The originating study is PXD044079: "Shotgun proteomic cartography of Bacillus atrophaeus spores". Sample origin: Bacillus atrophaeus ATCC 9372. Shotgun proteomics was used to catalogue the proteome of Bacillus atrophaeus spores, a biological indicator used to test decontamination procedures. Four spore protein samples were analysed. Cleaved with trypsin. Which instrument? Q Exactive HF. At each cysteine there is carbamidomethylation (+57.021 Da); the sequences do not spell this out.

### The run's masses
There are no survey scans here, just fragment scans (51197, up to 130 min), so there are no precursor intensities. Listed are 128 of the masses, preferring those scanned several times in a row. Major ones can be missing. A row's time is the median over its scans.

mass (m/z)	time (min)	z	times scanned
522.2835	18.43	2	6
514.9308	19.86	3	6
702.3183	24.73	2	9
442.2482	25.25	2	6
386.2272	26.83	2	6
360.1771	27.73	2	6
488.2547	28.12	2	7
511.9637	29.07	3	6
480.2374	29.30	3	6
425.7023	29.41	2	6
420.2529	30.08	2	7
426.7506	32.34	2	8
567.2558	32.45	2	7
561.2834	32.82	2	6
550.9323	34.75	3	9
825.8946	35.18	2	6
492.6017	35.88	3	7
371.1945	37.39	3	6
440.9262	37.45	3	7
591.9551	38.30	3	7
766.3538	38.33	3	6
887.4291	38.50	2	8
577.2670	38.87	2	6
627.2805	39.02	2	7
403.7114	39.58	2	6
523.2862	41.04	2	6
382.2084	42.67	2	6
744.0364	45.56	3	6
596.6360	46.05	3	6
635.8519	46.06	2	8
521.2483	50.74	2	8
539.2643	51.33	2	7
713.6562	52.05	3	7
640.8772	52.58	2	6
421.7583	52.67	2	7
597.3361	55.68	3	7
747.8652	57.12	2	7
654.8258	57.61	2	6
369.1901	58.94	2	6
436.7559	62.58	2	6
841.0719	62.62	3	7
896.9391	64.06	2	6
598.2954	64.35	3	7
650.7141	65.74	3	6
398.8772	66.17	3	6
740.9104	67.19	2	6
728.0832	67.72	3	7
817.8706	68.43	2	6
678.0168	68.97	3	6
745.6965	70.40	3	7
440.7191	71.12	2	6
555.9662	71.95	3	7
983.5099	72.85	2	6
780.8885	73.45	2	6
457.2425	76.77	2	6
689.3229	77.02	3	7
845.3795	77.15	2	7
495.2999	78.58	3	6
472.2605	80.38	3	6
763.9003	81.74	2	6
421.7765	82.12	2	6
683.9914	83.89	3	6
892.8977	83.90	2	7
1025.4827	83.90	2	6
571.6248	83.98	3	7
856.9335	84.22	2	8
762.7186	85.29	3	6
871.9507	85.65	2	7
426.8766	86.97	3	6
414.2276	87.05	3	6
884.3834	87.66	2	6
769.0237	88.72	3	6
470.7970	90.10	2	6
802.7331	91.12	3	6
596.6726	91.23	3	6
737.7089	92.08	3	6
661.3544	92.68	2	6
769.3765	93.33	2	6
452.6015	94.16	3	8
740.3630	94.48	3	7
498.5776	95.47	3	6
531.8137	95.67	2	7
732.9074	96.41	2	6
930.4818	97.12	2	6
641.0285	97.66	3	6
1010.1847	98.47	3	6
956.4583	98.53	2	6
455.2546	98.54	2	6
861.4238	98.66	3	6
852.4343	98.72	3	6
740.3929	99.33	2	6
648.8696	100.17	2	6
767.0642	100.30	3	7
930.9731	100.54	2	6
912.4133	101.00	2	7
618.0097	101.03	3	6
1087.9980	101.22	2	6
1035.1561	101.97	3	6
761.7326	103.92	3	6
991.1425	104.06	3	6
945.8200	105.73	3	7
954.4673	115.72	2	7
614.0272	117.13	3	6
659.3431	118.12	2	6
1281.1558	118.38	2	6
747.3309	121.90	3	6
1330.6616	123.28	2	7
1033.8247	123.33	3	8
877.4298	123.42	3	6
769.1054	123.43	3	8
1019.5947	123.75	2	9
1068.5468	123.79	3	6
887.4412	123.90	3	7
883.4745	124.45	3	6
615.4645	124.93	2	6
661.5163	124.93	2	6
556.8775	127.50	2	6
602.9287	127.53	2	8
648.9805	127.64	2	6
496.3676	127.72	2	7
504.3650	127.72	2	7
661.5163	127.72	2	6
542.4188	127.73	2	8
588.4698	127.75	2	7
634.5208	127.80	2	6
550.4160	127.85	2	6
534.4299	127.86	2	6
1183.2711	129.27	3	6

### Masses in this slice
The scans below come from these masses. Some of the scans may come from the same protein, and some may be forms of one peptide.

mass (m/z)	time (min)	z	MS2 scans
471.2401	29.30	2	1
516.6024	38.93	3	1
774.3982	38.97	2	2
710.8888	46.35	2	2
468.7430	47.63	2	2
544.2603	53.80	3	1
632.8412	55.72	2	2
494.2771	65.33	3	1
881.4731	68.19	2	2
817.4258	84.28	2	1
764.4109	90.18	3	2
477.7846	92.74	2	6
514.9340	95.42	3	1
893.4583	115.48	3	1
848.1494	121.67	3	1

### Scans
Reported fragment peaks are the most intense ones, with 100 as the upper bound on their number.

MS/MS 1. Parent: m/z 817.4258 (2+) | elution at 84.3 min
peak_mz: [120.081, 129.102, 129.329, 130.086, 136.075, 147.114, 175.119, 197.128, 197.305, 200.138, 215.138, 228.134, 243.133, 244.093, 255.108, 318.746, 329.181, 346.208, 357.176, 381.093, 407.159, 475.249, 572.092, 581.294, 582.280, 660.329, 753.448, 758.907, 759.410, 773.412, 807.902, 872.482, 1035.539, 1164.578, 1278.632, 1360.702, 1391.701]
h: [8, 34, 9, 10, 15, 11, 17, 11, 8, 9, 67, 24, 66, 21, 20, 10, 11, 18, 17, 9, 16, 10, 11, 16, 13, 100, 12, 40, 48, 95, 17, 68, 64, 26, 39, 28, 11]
Annotated peaks: y1 +K 147.11, y3 +QA 346.21, y4 +E 475.25, y6 +GQ 660.33, y7 +I 773.41, y8 +V 872.48, y9 +Y 1035.54, y10 +E 1164.58, y11 +N 1278.63, y12 +L 1391.70, b2 +EI 243.13, y1-18 129.10, y1-17 130.09, y2-18 200.14, y3-17 329.18, b5-18 581.29, b5-17 582.28, a2 215.14, int(LN) 228.13, int(NE) 244.09, int(LNE) 357.18, imm Y 136.08
Peptide: EILNEYVIGQEQAK [0.99]

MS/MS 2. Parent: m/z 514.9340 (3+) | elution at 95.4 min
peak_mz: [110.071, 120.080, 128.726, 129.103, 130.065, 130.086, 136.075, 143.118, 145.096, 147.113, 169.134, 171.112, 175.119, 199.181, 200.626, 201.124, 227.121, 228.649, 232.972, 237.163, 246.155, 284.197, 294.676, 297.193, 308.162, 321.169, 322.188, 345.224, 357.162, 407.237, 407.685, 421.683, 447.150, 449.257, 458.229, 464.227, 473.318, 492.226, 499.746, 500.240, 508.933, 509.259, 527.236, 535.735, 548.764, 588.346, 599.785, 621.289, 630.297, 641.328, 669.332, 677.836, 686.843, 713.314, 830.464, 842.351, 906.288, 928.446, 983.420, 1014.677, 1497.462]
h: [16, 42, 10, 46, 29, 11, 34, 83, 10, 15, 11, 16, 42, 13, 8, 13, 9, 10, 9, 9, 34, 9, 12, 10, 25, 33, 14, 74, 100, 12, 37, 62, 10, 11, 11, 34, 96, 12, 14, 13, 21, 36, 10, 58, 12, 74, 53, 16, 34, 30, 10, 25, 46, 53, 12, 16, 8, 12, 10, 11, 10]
Annotated peaks: y1 +R 175.12, y2 +A 246.16, y3 +V 345.22, y4 +K 473.32, y4(2+) 237.16, y5 +D 588.35, y5(2+) 294.68, y7 +EI 830.46, y8(2+) +D[+37.9469] 492.23, y9(2+) +I 548.76, y10(2+) +Y 630.30, y11(2+) +I 686.84, y11(3+) 458.23, b2 +GI 171.11, b3 +I 284.20, b6 +YID[+37.9469] 713.31, b7 +E 842.35, b10(2+) +IDK 599.79, y4-17(2+) 228.65, y10-18(2+) 621.29, y11-18(2+) 677.84, a2 143.12, parent-18(3+) 508.93, parent-17(3+) 509.26, imm Y 136.08
Peptide: GIIYIDEIDKVAR with a calcium ion in place of two protons (+37.947 Da) (unlocalised) [0.90]

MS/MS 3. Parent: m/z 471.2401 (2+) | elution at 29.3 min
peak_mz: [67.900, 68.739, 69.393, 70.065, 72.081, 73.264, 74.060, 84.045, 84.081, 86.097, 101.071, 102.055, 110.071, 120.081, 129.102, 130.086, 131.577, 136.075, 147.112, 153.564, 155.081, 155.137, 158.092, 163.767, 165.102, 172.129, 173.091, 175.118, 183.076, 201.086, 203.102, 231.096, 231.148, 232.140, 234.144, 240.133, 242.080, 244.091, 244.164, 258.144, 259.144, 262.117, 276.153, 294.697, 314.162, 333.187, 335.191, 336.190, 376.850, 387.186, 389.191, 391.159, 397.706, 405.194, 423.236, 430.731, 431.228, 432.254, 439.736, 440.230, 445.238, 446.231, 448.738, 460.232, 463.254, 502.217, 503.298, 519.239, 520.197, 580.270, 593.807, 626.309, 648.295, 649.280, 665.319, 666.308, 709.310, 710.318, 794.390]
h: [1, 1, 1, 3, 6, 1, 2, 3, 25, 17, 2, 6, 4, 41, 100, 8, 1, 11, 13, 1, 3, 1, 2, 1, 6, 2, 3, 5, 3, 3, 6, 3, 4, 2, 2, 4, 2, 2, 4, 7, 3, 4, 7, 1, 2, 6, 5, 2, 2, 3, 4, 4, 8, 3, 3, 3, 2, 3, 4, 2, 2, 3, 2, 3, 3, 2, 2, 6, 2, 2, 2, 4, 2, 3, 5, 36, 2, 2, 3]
Annotated peaks: y1 +K 147.11, y2 +E 276.15, y3 +E 405.19, y4 +N 519.24, y5 +F 666.31, y6 +K 794.39, y6(2+) 397.71, b3 +FKF 423.24, y1-18 129.10, y1-17 130.09, y2-18 258.14, y3-18 387.19, y4-17 502.22, y5-18 648.30, y5-17 649.28, y6-17(2+) 389.19, b2-17 259.14, int(FNE) 391.16, int(FNEE) 520.20, imm E-18 84.05, imm K-17 84.08, imm E 102.06, imm F 120.08
Peptide: FKFNEEK [0.99]

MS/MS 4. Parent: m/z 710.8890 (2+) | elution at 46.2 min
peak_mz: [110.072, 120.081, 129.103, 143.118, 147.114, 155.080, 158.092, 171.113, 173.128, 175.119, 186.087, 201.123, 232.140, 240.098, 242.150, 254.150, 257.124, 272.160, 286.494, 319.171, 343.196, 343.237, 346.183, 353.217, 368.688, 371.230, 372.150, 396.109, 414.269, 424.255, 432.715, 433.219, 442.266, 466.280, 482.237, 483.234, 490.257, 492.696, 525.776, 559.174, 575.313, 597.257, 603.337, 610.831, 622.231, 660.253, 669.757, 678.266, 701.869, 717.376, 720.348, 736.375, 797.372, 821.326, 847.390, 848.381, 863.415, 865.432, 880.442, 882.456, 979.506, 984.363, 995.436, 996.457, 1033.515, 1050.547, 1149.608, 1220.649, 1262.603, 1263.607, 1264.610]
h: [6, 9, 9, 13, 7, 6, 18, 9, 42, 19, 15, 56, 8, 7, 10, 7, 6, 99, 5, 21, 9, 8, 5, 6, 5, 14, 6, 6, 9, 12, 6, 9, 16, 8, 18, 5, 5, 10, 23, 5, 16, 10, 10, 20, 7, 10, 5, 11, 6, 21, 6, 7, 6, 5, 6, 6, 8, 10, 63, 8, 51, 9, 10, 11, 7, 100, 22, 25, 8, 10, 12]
Annotated peaks: y1 +R 175.12, y3 +YK 466.28, y4 +H 603.34, y5 +N 717.38, y6 +Y 880.44, y7 +V 979.51, y7(2+) 490.26, y8 +A 1050.55, y8(2+) 525.78, y9 +V 1149.61, y9(2+) 575.31, y10 +A 1220.65, y10(2+) 610.83, b2 +SL 201.12, b3 +A 272.16, b4 +V 371.23, b5 +A 442.27, y1-17 158.09, y6-17 863.42, y8-17 1033.52, b3-18 254.15, b4-18 353.22, b5-18 424.26, a2 173.13, a4 343.24, a5 414.27, int(AV-28) 143.12, int(AV) 171.11, int(AVA) 242.15, imm H 110.07
Peptide: SLAVAVYNHYKR [0.99]

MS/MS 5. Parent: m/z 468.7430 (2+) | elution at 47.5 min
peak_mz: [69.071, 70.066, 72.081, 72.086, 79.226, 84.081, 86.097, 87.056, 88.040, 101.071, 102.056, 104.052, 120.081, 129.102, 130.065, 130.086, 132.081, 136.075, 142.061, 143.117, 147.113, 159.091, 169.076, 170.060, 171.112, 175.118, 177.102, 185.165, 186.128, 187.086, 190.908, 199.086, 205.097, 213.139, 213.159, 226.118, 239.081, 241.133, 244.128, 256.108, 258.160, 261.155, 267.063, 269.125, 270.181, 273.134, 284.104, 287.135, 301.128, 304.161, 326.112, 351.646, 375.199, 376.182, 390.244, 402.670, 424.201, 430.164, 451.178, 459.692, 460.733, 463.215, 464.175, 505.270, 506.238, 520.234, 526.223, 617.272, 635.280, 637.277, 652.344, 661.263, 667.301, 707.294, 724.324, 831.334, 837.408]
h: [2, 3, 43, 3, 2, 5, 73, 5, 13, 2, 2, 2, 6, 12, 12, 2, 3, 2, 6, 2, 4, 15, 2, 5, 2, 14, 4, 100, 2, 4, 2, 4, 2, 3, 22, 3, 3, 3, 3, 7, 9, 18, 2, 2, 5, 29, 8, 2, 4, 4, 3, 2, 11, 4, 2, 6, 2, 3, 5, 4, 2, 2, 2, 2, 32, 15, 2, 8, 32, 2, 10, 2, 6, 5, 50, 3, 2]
Annotated peaks: y1 +K 147.11, y2 +N 261.16, y3 +D 376.18, y4 +S 463.22, y5 +G 520.23, y6 +F 667.30, y7 +G 724.32, y8 +I 837.41, b2 +VI 213.16, b3 +G 270.18, y1-18 129.10, y1-17 130.09, y2-17 244.13, y7-17 707.29, a2 185.17, int(IG-28) 143.12, int(IG) 171.11, int(GF-28) 177.10, int(GF) 205.10, int(IGFG) 375.20, imm V 72.08, imm K-17 84.08, imm L/I 86.10, imm N 87.06, imm D 88.04, imm F 120.08
Peptide: VIGFGSDNK [0.99]

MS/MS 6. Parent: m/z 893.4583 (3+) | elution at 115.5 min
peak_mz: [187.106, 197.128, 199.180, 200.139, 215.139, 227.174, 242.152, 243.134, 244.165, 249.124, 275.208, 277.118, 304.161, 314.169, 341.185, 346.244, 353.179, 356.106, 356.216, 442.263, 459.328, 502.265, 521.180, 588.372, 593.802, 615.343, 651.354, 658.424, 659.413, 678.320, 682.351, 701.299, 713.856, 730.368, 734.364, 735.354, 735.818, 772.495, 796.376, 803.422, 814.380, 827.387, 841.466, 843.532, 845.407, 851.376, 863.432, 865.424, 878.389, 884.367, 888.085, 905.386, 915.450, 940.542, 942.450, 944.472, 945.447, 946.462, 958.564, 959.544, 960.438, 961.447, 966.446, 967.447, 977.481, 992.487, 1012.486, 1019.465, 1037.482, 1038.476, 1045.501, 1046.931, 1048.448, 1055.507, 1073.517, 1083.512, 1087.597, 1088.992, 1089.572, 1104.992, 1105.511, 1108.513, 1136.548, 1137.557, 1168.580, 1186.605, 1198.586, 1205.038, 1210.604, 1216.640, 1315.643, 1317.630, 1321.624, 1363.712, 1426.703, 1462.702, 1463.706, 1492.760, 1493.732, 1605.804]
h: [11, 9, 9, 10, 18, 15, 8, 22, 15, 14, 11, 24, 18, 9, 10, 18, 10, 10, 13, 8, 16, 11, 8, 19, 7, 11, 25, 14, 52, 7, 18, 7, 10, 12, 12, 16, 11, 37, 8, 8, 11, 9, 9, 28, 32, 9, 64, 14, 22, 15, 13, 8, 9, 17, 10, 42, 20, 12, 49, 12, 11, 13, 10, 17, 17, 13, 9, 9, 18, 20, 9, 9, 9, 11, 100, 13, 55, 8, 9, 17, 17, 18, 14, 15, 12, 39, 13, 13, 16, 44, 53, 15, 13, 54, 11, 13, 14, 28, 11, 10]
Annotated peaks: y2 +KK 275.21, y3 +A 346.24, y4 +I 459.33, y5 +E 588.37, y6 +A 659.41, y7 +L 772.50, y8 +A 843.53, y9 +D 958.56, y10 +E 1087.60, y11 +E 1216.64, y12 +F 1363.71, y12(2+) 682.35, y13 +E 1492.76, y14(2+) +L 803.42, b4 502.27, b5 +L 615.34, b6 +D 730.37, b7 +D 845.41, b8 +V 944.47, b9 +E 1073.52, b10 +L 1186.61, b10(2+) 593.80, b11 +E 1315.64, b12 +F 1462.70, b13(2+) +E 796.38, y9-18 940.54, b7-18 827.39, b9-18 1055.51, b10-18 1168.58, b18-17(2+) 1037.48, int(AK) 200.14, int(LE-28) 215.14, int(LE) 243.13, int(EF-28) 249.12, int(EF) 277.12, int(LAE) 314.17, int(LEL) 356.22, int(EIAK) 442.26, b12 M+1 1463.71
Peptide: KMLELDDVELEFEEDALAEIAKK [0.99]

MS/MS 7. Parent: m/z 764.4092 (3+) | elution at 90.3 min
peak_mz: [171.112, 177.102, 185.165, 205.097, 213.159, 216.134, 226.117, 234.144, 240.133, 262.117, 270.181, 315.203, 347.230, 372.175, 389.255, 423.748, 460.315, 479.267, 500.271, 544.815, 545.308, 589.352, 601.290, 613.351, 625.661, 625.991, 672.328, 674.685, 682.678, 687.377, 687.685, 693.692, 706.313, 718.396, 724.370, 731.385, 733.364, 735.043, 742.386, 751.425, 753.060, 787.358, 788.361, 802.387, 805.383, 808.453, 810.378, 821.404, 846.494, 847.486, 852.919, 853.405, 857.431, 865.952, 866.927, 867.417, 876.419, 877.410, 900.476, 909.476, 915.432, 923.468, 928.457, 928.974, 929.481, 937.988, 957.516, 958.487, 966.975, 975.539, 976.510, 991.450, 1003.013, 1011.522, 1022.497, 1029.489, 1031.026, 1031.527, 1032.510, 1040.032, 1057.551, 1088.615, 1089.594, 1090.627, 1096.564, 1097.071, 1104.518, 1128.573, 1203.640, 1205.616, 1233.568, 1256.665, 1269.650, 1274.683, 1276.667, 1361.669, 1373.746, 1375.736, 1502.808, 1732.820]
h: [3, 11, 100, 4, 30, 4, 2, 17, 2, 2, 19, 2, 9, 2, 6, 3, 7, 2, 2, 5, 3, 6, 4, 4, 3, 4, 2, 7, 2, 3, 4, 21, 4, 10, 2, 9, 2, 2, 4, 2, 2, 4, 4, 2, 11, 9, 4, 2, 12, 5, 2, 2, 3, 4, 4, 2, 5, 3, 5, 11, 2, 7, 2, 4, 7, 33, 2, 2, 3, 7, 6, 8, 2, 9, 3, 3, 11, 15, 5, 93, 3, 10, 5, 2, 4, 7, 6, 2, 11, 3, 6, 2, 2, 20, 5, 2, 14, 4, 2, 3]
Annotated peaks: y2 +SK 234.14, y3 +L 347.23, y4 +L 460.32, y5 +E 589.35, y6 +E 718.40, y7 +K 846.49, y7(2+) 423.75, y8 +E 975.54, y9 +L 1088.62, y9(2+) 544.82, y10 +D 1203.64, y11 +A 1274.68, y12 +V 1373.75, y12(2+) 687.38, y13(2+) +K 751.43, y14(2+) +N 808.45, y15(2+) +D 865.95, y16(2+) +S 909.48, y17(2+) +G 937.99, y18(2+) +F 1011.52, y18(3+) 674.69, y19(2+) +G 1040.03, y19(3+) 693.69, y20(2+) +I 1096.56, y20(3+) 731.39, b2 +VI 213.16, b3 +G 270.18, y2-18 216.13, y8-18 957.52, y8-18(2+) 479.27, y11-18 1256.67, y16-18(2+) 900.48, y17-18(2+) 928.97, y17-17(2+) 929.48, y18-17(2+) 1003.01, y19-18(2+) 1031.03, y19-17(2+) 1031.53, b10-18(2+) 500.27, a2 185.17, int(IG) 171.11, int(GF-28) 177.10, int(GF) 205.10, int(GFG) 262.12, int(EEL) 372.18, y20(2+) M+1 1097.07
Peptide: VIGFGSDNKVADLEKEELLSK [0.99]

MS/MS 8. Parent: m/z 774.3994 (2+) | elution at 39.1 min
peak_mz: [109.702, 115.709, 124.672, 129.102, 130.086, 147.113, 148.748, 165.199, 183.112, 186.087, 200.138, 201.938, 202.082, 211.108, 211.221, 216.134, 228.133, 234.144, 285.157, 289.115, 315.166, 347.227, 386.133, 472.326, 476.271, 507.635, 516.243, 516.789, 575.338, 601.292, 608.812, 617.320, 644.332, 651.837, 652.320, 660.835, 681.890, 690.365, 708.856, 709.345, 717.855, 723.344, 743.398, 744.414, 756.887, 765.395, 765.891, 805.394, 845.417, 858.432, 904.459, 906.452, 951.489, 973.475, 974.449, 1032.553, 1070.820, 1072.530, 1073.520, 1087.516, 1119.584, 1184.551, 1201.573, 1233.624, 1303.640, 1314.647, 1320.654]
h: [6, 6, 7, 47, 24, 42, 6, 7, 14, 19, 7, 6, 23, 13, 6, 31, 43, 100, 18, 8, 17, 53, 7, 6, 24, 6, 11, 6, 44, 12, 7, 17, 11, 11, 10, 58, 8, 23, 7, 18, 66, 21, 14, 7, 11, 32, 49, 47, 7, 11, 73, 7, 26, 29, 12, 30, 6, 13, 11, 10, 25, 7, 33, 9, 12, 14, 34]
Annotated peaks: y1 +K 147.11, y2 +S 234.14, y3 +L 347.23, y4 +E 476.27, y5 +V 575.34, y6 +D 690.37, y7 +D 805.39, y8 +V 904.46, y9 +K 1032.55, y9(2+) 516.79, y10 +S 1119.58, y11 +N 1233.62, y11(2+) 617.32, y12 +S 1320.65, y12(2+) 660.84, y13(2+) +N 717.86, b2 +IN 228.13, b3 +S 315.17, b5 +NS 516.24, b6 +K 644.33, b7 +V 743.40, b8 +D 858.43, b9 +D 973.48, b10 +V 1072.53, b11 +E 1201.57, b11(2+) 601.29, b12 +L 1314.65, y1-18 129.10, y1-17 130.09, y2-18 216.13, y11-17(2+) 608.81, y12-17 1303.64, y12-18(2+) 651.84, y12-17(2+) 652.32, y13-18(2+) 708.86, y13-17(2+) 709.35, b2-17 211.11, b11-17 1184.55, a2 200.14, parent-18(2+) 765.40, parent-17(2+) 765.89, int(NS) 202.08, int(SNS) 289.12
Peptide: INSNSKVDDVELSK [0.99]

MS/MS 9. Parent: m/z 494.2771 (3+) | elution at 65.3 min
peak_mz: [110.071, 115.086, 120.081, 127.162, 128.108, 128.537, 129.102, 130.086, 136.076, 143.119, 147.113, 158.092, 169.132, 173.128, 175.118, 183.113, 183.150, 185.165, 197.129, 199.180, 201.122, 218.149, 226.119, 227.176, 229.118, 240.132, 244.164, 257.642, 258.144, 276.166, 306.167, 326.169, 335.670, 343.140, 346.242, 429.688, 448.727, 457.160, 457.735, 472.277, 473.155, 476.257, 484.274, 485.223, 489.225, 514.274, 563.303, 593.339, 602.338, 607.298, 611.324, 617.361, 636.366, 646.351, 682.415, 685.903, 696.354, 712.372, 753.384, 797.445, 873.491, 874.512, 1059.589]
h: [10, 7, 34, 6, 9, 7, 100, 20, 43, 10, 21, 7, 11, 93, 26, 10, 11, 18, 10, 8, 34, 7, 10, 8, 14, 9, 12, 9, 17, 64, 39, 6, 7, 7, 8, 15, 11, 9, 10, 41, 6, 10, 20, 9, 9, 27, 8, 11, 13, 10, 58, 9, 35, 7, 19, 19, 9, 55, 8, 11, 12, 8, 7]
Annotated peaks: y1 +R 175.12, y5 514.27, y5(2+) 257.64, y6 +P 611.32, y6(2+) 306.17, y10(2+) 484.27, y12(2+) +GT 563.30, b2 +IL 227.18, y1-17 158.09, a2 199.18
Peptide: ILEGTVASVPPQGGR [0.90]

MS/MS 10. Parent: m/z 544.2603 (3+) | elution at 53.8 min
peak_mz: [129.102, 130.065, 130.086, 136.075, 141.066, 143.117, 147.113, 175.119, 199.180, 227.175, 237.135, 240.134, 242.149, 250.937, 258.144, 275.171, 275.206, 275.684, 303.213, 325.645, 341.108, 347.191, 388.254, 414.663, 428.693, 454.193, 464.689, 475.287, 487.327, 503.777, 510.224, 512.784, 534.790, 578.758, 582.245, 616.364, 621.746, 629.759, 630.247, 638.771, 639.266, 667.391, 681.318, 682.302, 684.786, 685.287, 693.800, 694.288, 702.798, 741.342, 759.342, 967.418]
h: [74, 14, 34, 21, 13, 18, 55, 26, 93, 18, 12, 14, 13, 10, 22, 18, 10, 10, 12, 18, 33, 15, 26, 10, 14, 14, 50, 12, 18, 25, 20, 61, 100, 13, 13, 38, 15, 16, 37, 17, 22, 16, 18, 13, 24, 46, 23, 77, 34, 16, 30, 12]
Annotated peaks: y1 +K 147.11, y3 +AE 347.19, y4 +K 475.29, y6 +VE[+37.9469] 741.34, y7(2+) +D 428.69, y8(2+) +Y 510.22, y11(2+) +AAD 638.77, y12(2+) +Q 702.80, y13(2+) +I 759.34, b2 +LI 227.18, y1-18 129.10, y1-17 130.09, y2-18 258.14, y12-18(2+) 693.80, y12-17(2+) 694.29, a2 199.18, int(IQ) 242.15, imm Y 136.08
Peptide: LIQAADYDVEKAEK with a calcium ion in place of two protons (+37.947 Da) (unlocalised) [0.90]

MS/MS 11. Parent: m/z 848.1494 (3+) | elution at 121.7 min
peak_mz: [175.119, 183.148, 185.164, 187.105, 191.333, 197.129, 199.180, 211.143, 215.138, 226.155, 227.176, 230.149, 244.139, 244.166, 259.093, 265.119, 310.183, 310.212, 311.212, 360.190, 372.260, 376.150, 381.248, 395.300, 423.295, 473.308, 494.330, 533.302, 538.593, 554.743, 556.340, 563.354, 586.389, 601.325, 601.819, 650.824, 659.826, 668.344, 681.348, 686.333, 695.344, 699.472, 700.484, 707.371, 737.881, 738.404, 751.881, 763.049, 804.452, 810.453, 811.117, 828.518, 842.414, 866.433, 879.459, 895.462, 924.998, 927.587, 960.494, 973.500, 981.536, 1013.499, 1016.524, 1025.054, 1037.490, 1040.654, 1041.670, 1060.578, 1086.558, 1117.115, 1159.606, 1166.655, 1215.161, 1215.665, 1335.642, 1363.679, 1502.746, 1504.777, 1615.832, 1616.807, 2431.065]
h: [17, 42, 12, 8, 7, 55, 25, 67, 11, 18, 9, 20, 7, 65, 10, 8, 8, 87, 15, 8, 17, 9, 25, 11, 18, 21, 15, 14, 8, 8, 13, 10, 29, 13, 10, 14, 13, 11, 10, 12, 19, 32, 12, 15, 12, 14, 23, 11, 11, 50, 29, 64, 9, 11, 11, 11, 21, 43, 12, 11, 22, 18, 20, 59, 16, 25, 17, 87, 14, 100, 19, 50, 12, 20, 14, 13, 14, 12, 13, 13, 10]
Annotated peaks: y2 +PK 244.17, y3 +K 372.26, y4 +T 473.31, y5 +L 586.39, y6 +I 699.47, y7 +E 828.52, y8 +V 927.59, y9 +L 1040.65, y16(2+) 925.00, y17(2+) +L 981.54, y18(2+) +S 1025.05, y19(2+) +A 1060.58, y20(2+) +I 1117.12, y21(2+) +V 1166.66, y22(2+) +P 1215.16, y22(3+) 810.45, b2 +LP 211.14, b3 +V 310.21, b4 +I 423.30, b5 +A 494.33, b14 1502.75, b15 +L 1615.83, y2-18 226.16, b6-18 563.35, a2 183.15, a4 395.30, int(PV) 197.13, int(IL-28) 199.18, int(LT) 215.14, int(IL) 227.18, int(TK) 230.15, int(PVIA) 381.25, y22(2+) M+1 1215.67
Peptide: LPVIASLEQLDETALVEILTKPK with a sodium ion in place of a proton (+21.982 Da); the site is not settled [0.90]

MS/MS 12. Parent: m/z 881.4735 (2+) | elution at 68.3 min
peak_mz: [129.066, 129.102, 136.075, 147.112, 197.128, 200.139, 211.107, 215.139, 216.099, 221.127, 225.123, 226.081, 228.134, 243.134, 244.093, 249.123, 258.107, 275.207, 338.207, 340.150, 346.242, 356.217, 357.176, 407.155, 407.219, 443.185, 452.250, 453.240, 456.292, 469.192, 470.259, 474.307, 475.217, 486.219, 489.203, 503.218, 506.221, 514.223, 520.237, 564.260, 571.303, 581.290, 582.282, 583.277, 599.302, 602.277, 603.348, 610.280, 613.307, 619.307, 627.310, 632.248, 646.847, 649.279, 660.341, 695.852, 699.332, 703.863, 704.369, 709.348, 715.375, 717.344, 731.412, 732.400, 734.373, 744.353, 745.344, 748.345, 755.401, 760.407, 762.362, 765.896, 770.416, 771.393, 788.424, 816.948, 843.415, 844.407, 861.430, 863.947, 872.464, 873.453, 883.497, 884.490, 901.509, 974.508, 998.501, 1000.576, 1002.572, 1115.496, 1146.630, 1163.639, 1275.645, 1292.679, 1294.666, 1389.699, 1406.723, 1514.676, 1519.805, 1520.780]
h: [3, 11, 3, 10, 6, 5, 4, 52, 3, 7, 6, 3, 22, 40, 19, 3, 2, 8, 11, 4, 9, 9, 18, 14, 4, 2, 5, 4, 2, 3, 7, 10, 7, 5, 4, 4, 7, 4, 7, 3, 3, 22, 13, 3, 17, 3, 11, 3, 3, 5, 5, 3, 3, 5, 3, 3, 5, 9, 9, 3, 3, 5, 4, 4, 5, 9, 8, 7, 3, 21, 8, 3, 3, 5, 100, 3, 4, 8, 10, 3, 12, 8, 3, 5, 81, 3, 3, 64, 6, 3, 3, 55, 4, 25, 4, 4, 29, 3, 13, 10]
Compared with scan 1, the neutral mass is about 128.10 Da heavier. Shared peaks include that scan's b2 and y1. Moved by the same mass: scan 1's y3 to 474.31 (y4 here), y4 to 603.35 (y5 here), y6 to 788.42 (y7 here), y7 to 901.51 (y8 here), y8 to 1000.58 (y9 here).
Annotated peaks: y1 +K 147.11, y2 +K 275.21, y3 +A 346.24, y4 +Q 474.31, y5 +E 603.35, y7 +GQ 788.42, y8 +I 901.51, y9 +V 1000.58, y10 +Y 1163.64, y11 +E 1292.68, y11(2+) 646.85, y12 +N 1406.72, y12(2+) 703.86, y13 +L 1519.81, y13(2+) 760.41, y14(2+) +I 816.95, b2 +EI 243.13, b3 +L 356.22, b4 +N 470.26, b5 +E 599.30, b6 +Y 762.36, b7 +V 861.43, b8 +I 974.51, y1-18 129.10, y4-18 456.29, y7-18 770.42, y7-17 771.39, y8-18 883.50, y11-17 1275.65, y12-17 1389.70, b2-18 225.12, b3-18 338.21, b4-18 452.25, b5-18 581.29, b6-18 744.35, b6-17 745.34, b7-18 843.42, b7-17 844.41, a2 215.14, a5 571.30, a6 734.37, parent-18(2+) 872.46, int(AK) 200.14, int(NE-28) 216.10, int(NE-18) 226.08, int(LN) 228.13, int(NE) 244.09, int(QE) 258.11, int(LNE) 357.18, int(NEY) 407.16, int(GQEQ) 443.19, int(NEYV) 506.22, int(LNEY) 520.24, imm Y 136.08, y12(2+) M+1 704.37
Peptide: EILNEYVIGQEQAKK [0.99]

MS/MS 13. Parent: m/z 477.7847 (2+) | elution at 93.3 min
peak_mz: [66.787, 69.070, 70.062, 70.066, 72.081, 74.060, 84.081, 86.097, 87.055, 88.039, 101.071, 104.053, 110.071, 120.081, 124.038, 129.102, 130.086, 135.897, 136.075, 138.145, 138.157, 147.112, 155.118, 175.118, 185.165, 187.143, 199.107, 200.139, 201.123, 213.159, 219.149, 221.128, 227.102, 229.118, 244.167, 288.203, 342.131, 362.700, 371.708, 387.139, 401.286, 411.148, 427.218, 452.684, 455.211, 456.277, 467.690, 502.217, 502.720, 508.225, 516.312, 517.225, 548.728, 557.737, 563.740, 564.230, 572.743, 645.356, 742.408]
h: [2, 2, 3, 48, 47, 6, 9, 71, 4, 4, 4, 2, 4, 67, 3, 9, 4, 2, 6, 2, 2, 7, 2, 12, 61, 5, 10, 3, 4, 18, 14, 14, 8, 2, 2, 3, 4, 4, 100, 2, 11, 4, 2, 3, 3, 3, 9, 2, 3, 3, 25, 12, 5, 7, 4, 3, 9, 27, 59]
Annotated peaks: y1 +R 175.12, y2 +L 288.20, y3 +L 401.29, y4 +D 516.31, y5 +E 645.36, y6 +P 742.41, y6(2+) 371.71, b2 +VL 213.16, y6-18(2+) 362.70, a2 185.17, int(PE-28) 199.11, int(DL-28) 201.12, int(PE) 227.10, int(DL) 229.12, int(PED) 342.13, int(LPED) 455.21, imm P 70.07, imm V 72.08, imm L/I 86.10, imm D 88.04
Peptide: VLPEDLLR [0.99]

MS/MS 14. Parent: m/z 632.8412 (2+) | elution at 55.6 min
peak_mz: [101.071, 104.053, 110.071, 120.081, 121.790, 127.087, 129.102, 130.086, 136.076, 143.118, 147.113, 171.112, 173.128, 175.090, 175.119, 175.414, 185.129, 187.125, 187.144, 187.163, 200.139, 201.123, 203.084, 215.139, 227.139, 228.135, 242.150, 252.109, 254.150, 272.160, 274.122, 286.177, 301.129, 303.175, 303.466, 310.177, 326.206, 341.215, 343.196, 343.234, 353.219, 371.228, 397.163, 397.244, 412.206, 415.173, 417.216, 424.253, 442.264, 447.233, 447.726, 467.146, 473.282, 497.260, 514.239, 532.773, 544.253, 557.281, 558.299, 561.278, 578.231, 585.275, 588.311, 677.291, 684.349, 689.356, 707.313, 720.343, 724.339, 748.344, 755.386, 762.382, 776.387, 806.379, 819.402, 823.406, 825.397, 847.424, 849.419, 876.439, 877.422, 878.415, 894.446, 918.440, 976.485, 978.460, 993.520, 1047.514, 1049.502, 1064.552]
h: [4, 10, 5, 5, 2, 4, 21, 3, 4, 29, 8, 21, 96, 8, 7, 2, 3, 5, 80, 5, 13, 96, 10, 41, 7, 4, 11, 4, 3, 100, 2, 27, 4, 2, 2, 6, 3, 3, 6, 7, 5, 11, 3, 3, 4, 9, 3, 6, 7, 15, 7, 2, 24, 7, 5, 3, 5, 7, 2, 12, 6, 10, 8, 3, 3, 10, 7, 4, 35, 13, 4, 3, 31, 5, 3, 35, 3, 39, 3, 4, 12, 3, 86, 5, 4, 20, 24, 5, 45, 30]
Compared with scan 4, the neutral mass is about 156.10 Da lighter. The peaks in common include scan 4's b2, b3, b4 and b5. Shifted by that mass: that scan's y3 to 310.18 (y2 here), y4 to 447.23 (y3 here), y5 to 561.28 (y4 here), y6 to 724.34 (y5 here), y7 to 823.41 (y6 here).
Annotated peaks: y1 +K 147.11, y2 +Y 310.18, y3 +H 447.23, y4 +N 561.28, y5 +Y 724.34, y6 +V 823.41, y6(2+) 412.21, y7 +A 894.45, y7(2+) 447.73, y8 +V 993.52, y8(2+) 497.26, y9 +A 1064.55, y9(2+) 532.77, b2 +SL 201.12, b3 +A 272.16, b4 +V 371.23, b5 +A 442.26, y1-18 129.10, y1-17 130.09, y4-17 544.25, y5-17 707.31, y6-17 806.38, y7-17 877.42, y8-17 976.49, y9-17 1047.51, b3-18 254.15, b4-18 353.22, b5-18 424.25, a2 173.13, a4 343.23, int(AV-28) 143.12, int(AV) 171.11, int(LA) 185.13, int(AVA) 242.15, int(NH) 252.11, int(HY) 301.13, int(YNH) 415.17, int(VYNH) 514.24, int(YNHY) 578.23, imm H 110.07, imm Y 136.08
Peptide: SLAVAVYNHYK [0.99]
Apparently also in the isolation window: TIAMASTDGIQR (2+, m/z 632.32): y1 175.12, b2 215.14, b3 286.18, y2 303.18, b4 417.22, y4 473.28, y5 588.31, y6 689.36, y7 776.39, y8 847.42, y9 978.46, y10 1049.50

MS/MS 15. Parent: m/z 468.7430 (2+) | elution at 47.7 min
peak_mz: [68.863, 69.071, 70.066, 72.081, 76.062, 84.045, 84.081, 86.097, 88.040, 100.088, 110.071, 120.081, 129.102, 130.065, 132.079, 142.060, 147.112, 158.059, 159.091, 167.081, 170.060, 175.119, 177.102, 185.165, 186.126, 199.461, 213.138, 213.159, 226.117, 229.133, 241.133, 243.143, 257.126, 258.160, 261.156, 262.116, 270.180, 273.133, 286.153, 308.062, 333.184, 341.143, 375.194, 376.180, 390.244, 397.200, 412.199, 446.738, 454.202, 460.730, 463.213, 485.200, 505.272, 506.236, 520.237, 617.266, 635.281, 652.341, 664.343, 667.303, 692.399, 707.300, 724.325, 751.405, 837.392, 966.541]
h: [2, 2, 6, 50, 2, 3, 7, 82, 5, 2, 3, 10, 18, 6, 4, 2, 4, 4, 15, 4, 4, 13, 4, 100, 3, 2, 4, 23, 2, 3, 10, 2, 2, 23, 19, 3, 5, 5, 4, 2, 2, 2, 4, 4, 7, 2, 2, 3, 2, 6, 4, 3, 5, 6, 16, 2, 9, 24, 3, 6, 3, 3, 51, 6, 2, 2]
Same precursor as scan 5 and at about the same time. Shared peaks include that scan's b3, y1, y2, y3, y4, y5, y6 and y7.
Annotated peaks: y1 +K 147.11, y2 +N 261.16, y3 +D 376.18, y4 +S 463.21, y5 +G 520.24, y6 +F 667.30, y7 +G 724.33, b2 +VI 213.16, b3 +G 270.18, y1-18 129.10, y2-18 243.14, y7-17 707.30, a2 185.17, int(GFG) 262.12, imm V 72.08, imm K-17 84.08, imm L/I 86.10, imm D 88.04, imm F 120.08
Peptide: VIGFGSDNK [0.99]

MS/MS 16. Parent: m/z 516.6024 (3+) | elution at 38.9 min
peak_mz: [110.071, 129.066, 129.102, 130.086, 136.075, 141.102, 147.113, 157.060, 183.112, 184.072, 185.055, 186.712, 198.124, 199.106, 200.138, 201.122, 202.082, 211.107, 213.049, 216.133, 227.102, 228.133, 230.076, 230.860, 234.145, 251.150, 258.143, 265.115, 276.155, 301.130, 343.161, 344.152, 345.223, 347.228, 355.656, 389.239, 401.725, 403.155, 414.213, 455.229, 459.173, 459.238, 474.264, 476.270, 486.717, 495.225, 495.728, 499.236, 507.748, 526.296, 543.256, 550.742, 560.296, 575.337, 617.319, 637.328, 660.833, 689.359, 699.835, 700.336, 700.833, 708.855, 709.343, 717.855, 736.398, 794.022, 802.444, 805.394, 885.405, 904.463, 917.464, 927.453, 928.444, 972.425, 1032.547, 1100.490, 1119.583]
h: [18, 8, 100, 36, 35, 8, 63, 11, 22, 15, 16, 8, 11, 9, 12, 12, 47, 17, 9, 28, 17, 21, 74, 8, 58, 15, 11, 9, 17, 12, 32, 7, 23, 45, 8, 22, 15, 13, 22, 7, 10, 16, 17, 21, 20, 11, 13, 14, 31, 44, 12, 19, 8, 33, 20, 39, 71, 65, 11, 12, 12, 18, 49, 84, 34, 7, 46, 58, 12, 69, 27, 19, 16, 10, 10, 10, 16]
The same neutral mass as scan 8, at another charge and at about the same time. Recurring here: that scan's y5, y7, y8, y9, y10, y11(2+), y12(2+) and y13(2+).
Annotated peaks: y1 +K 147.11, y2 +S 234.15, y3 +L 347.23, y4 +E 476.27, y5 +V 575.34, y7 +DD 805.39, y8 +V 904.46, y9 +K 1032.55, y10 +S 1119.58, y10(2+) 560.30, y11(2+) +N 617.32, y12(2+) +S 660.83, y13(2+) +N 717.86, b2 +IN 228.13, y1-18 129.10, y1-17 130.09, y2-18 216.13, y4-17 459.24, y13-18(2+) 708.86, y13-17(2+) 709.34, b2-17 211.11, a2 200.14, int(NSNS) 403.16, int(DDVE) 459.17
Peptide: INSNSKVDDVELSK [0.99]
Apparently also in the isolation window: NDLYHIEK (2+, m/z 516.26): b2 230.08, y2 276.16, b3 343.16, y3 389.24, y4 526.30, y5 689.36, y6 802.44, b7 885.41, y7 917.46

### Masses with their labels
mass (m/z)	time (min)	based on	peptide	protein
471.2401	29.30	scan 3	FKFNEEK	clpX
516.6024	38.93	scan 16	INSNSKVDDVELSK	clpX
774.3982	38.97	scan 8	INSNSKVDDVELSK	clpX
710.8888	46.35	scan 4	SLAVAVYNHYKR	clpX
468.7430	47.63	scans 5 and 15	VIGFGSDNK	clpX
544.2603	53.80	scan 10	LIQAADYDVEKAEK with a calcium ion in place of two protons (+37.947 Da) (unlocalised)	clpX
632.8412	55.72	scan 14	SLAVAVYNHYK	clpX
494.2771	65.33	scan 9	ILEGTVASVPPQGGR	clpX
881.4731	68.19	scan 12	EILNEYVIGQEQAKK	clpX
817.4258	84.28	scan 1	EILNEYVIGQEQAK	clpX
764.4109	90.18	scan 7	VIGFGSDNKVADLEKEELLSK	clpX
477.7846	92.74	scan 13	VLPEDLLR	clpX
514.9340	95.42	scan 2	GIIYIDEIDKVAR + a calcium ion in place of two protons (+37.947 Da) (site open)	clpX
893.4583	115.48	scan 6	KMLELDDVELEFEEDALAEIAKK	clpX
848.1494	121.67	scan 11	LPVIASLEQLDETALVEILTKPK plus a sodium ion in place of a proton (+21.982 Da), site not determined	clpX

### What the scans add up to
- Scans 1, 2, 3, 4, 5, 6, 7, 8, 9, 10, 11, 12, 13, 14, 15 and 16: 14 peptides of ATP-dependent Clp protease ATP-binding subunit ClpX (clpX, A0ABM5LZN5). These scans cover residues 2-8, 69-109, 162-188, 211-225, 263-291, 302-324 and 333-355 of its 420 residues.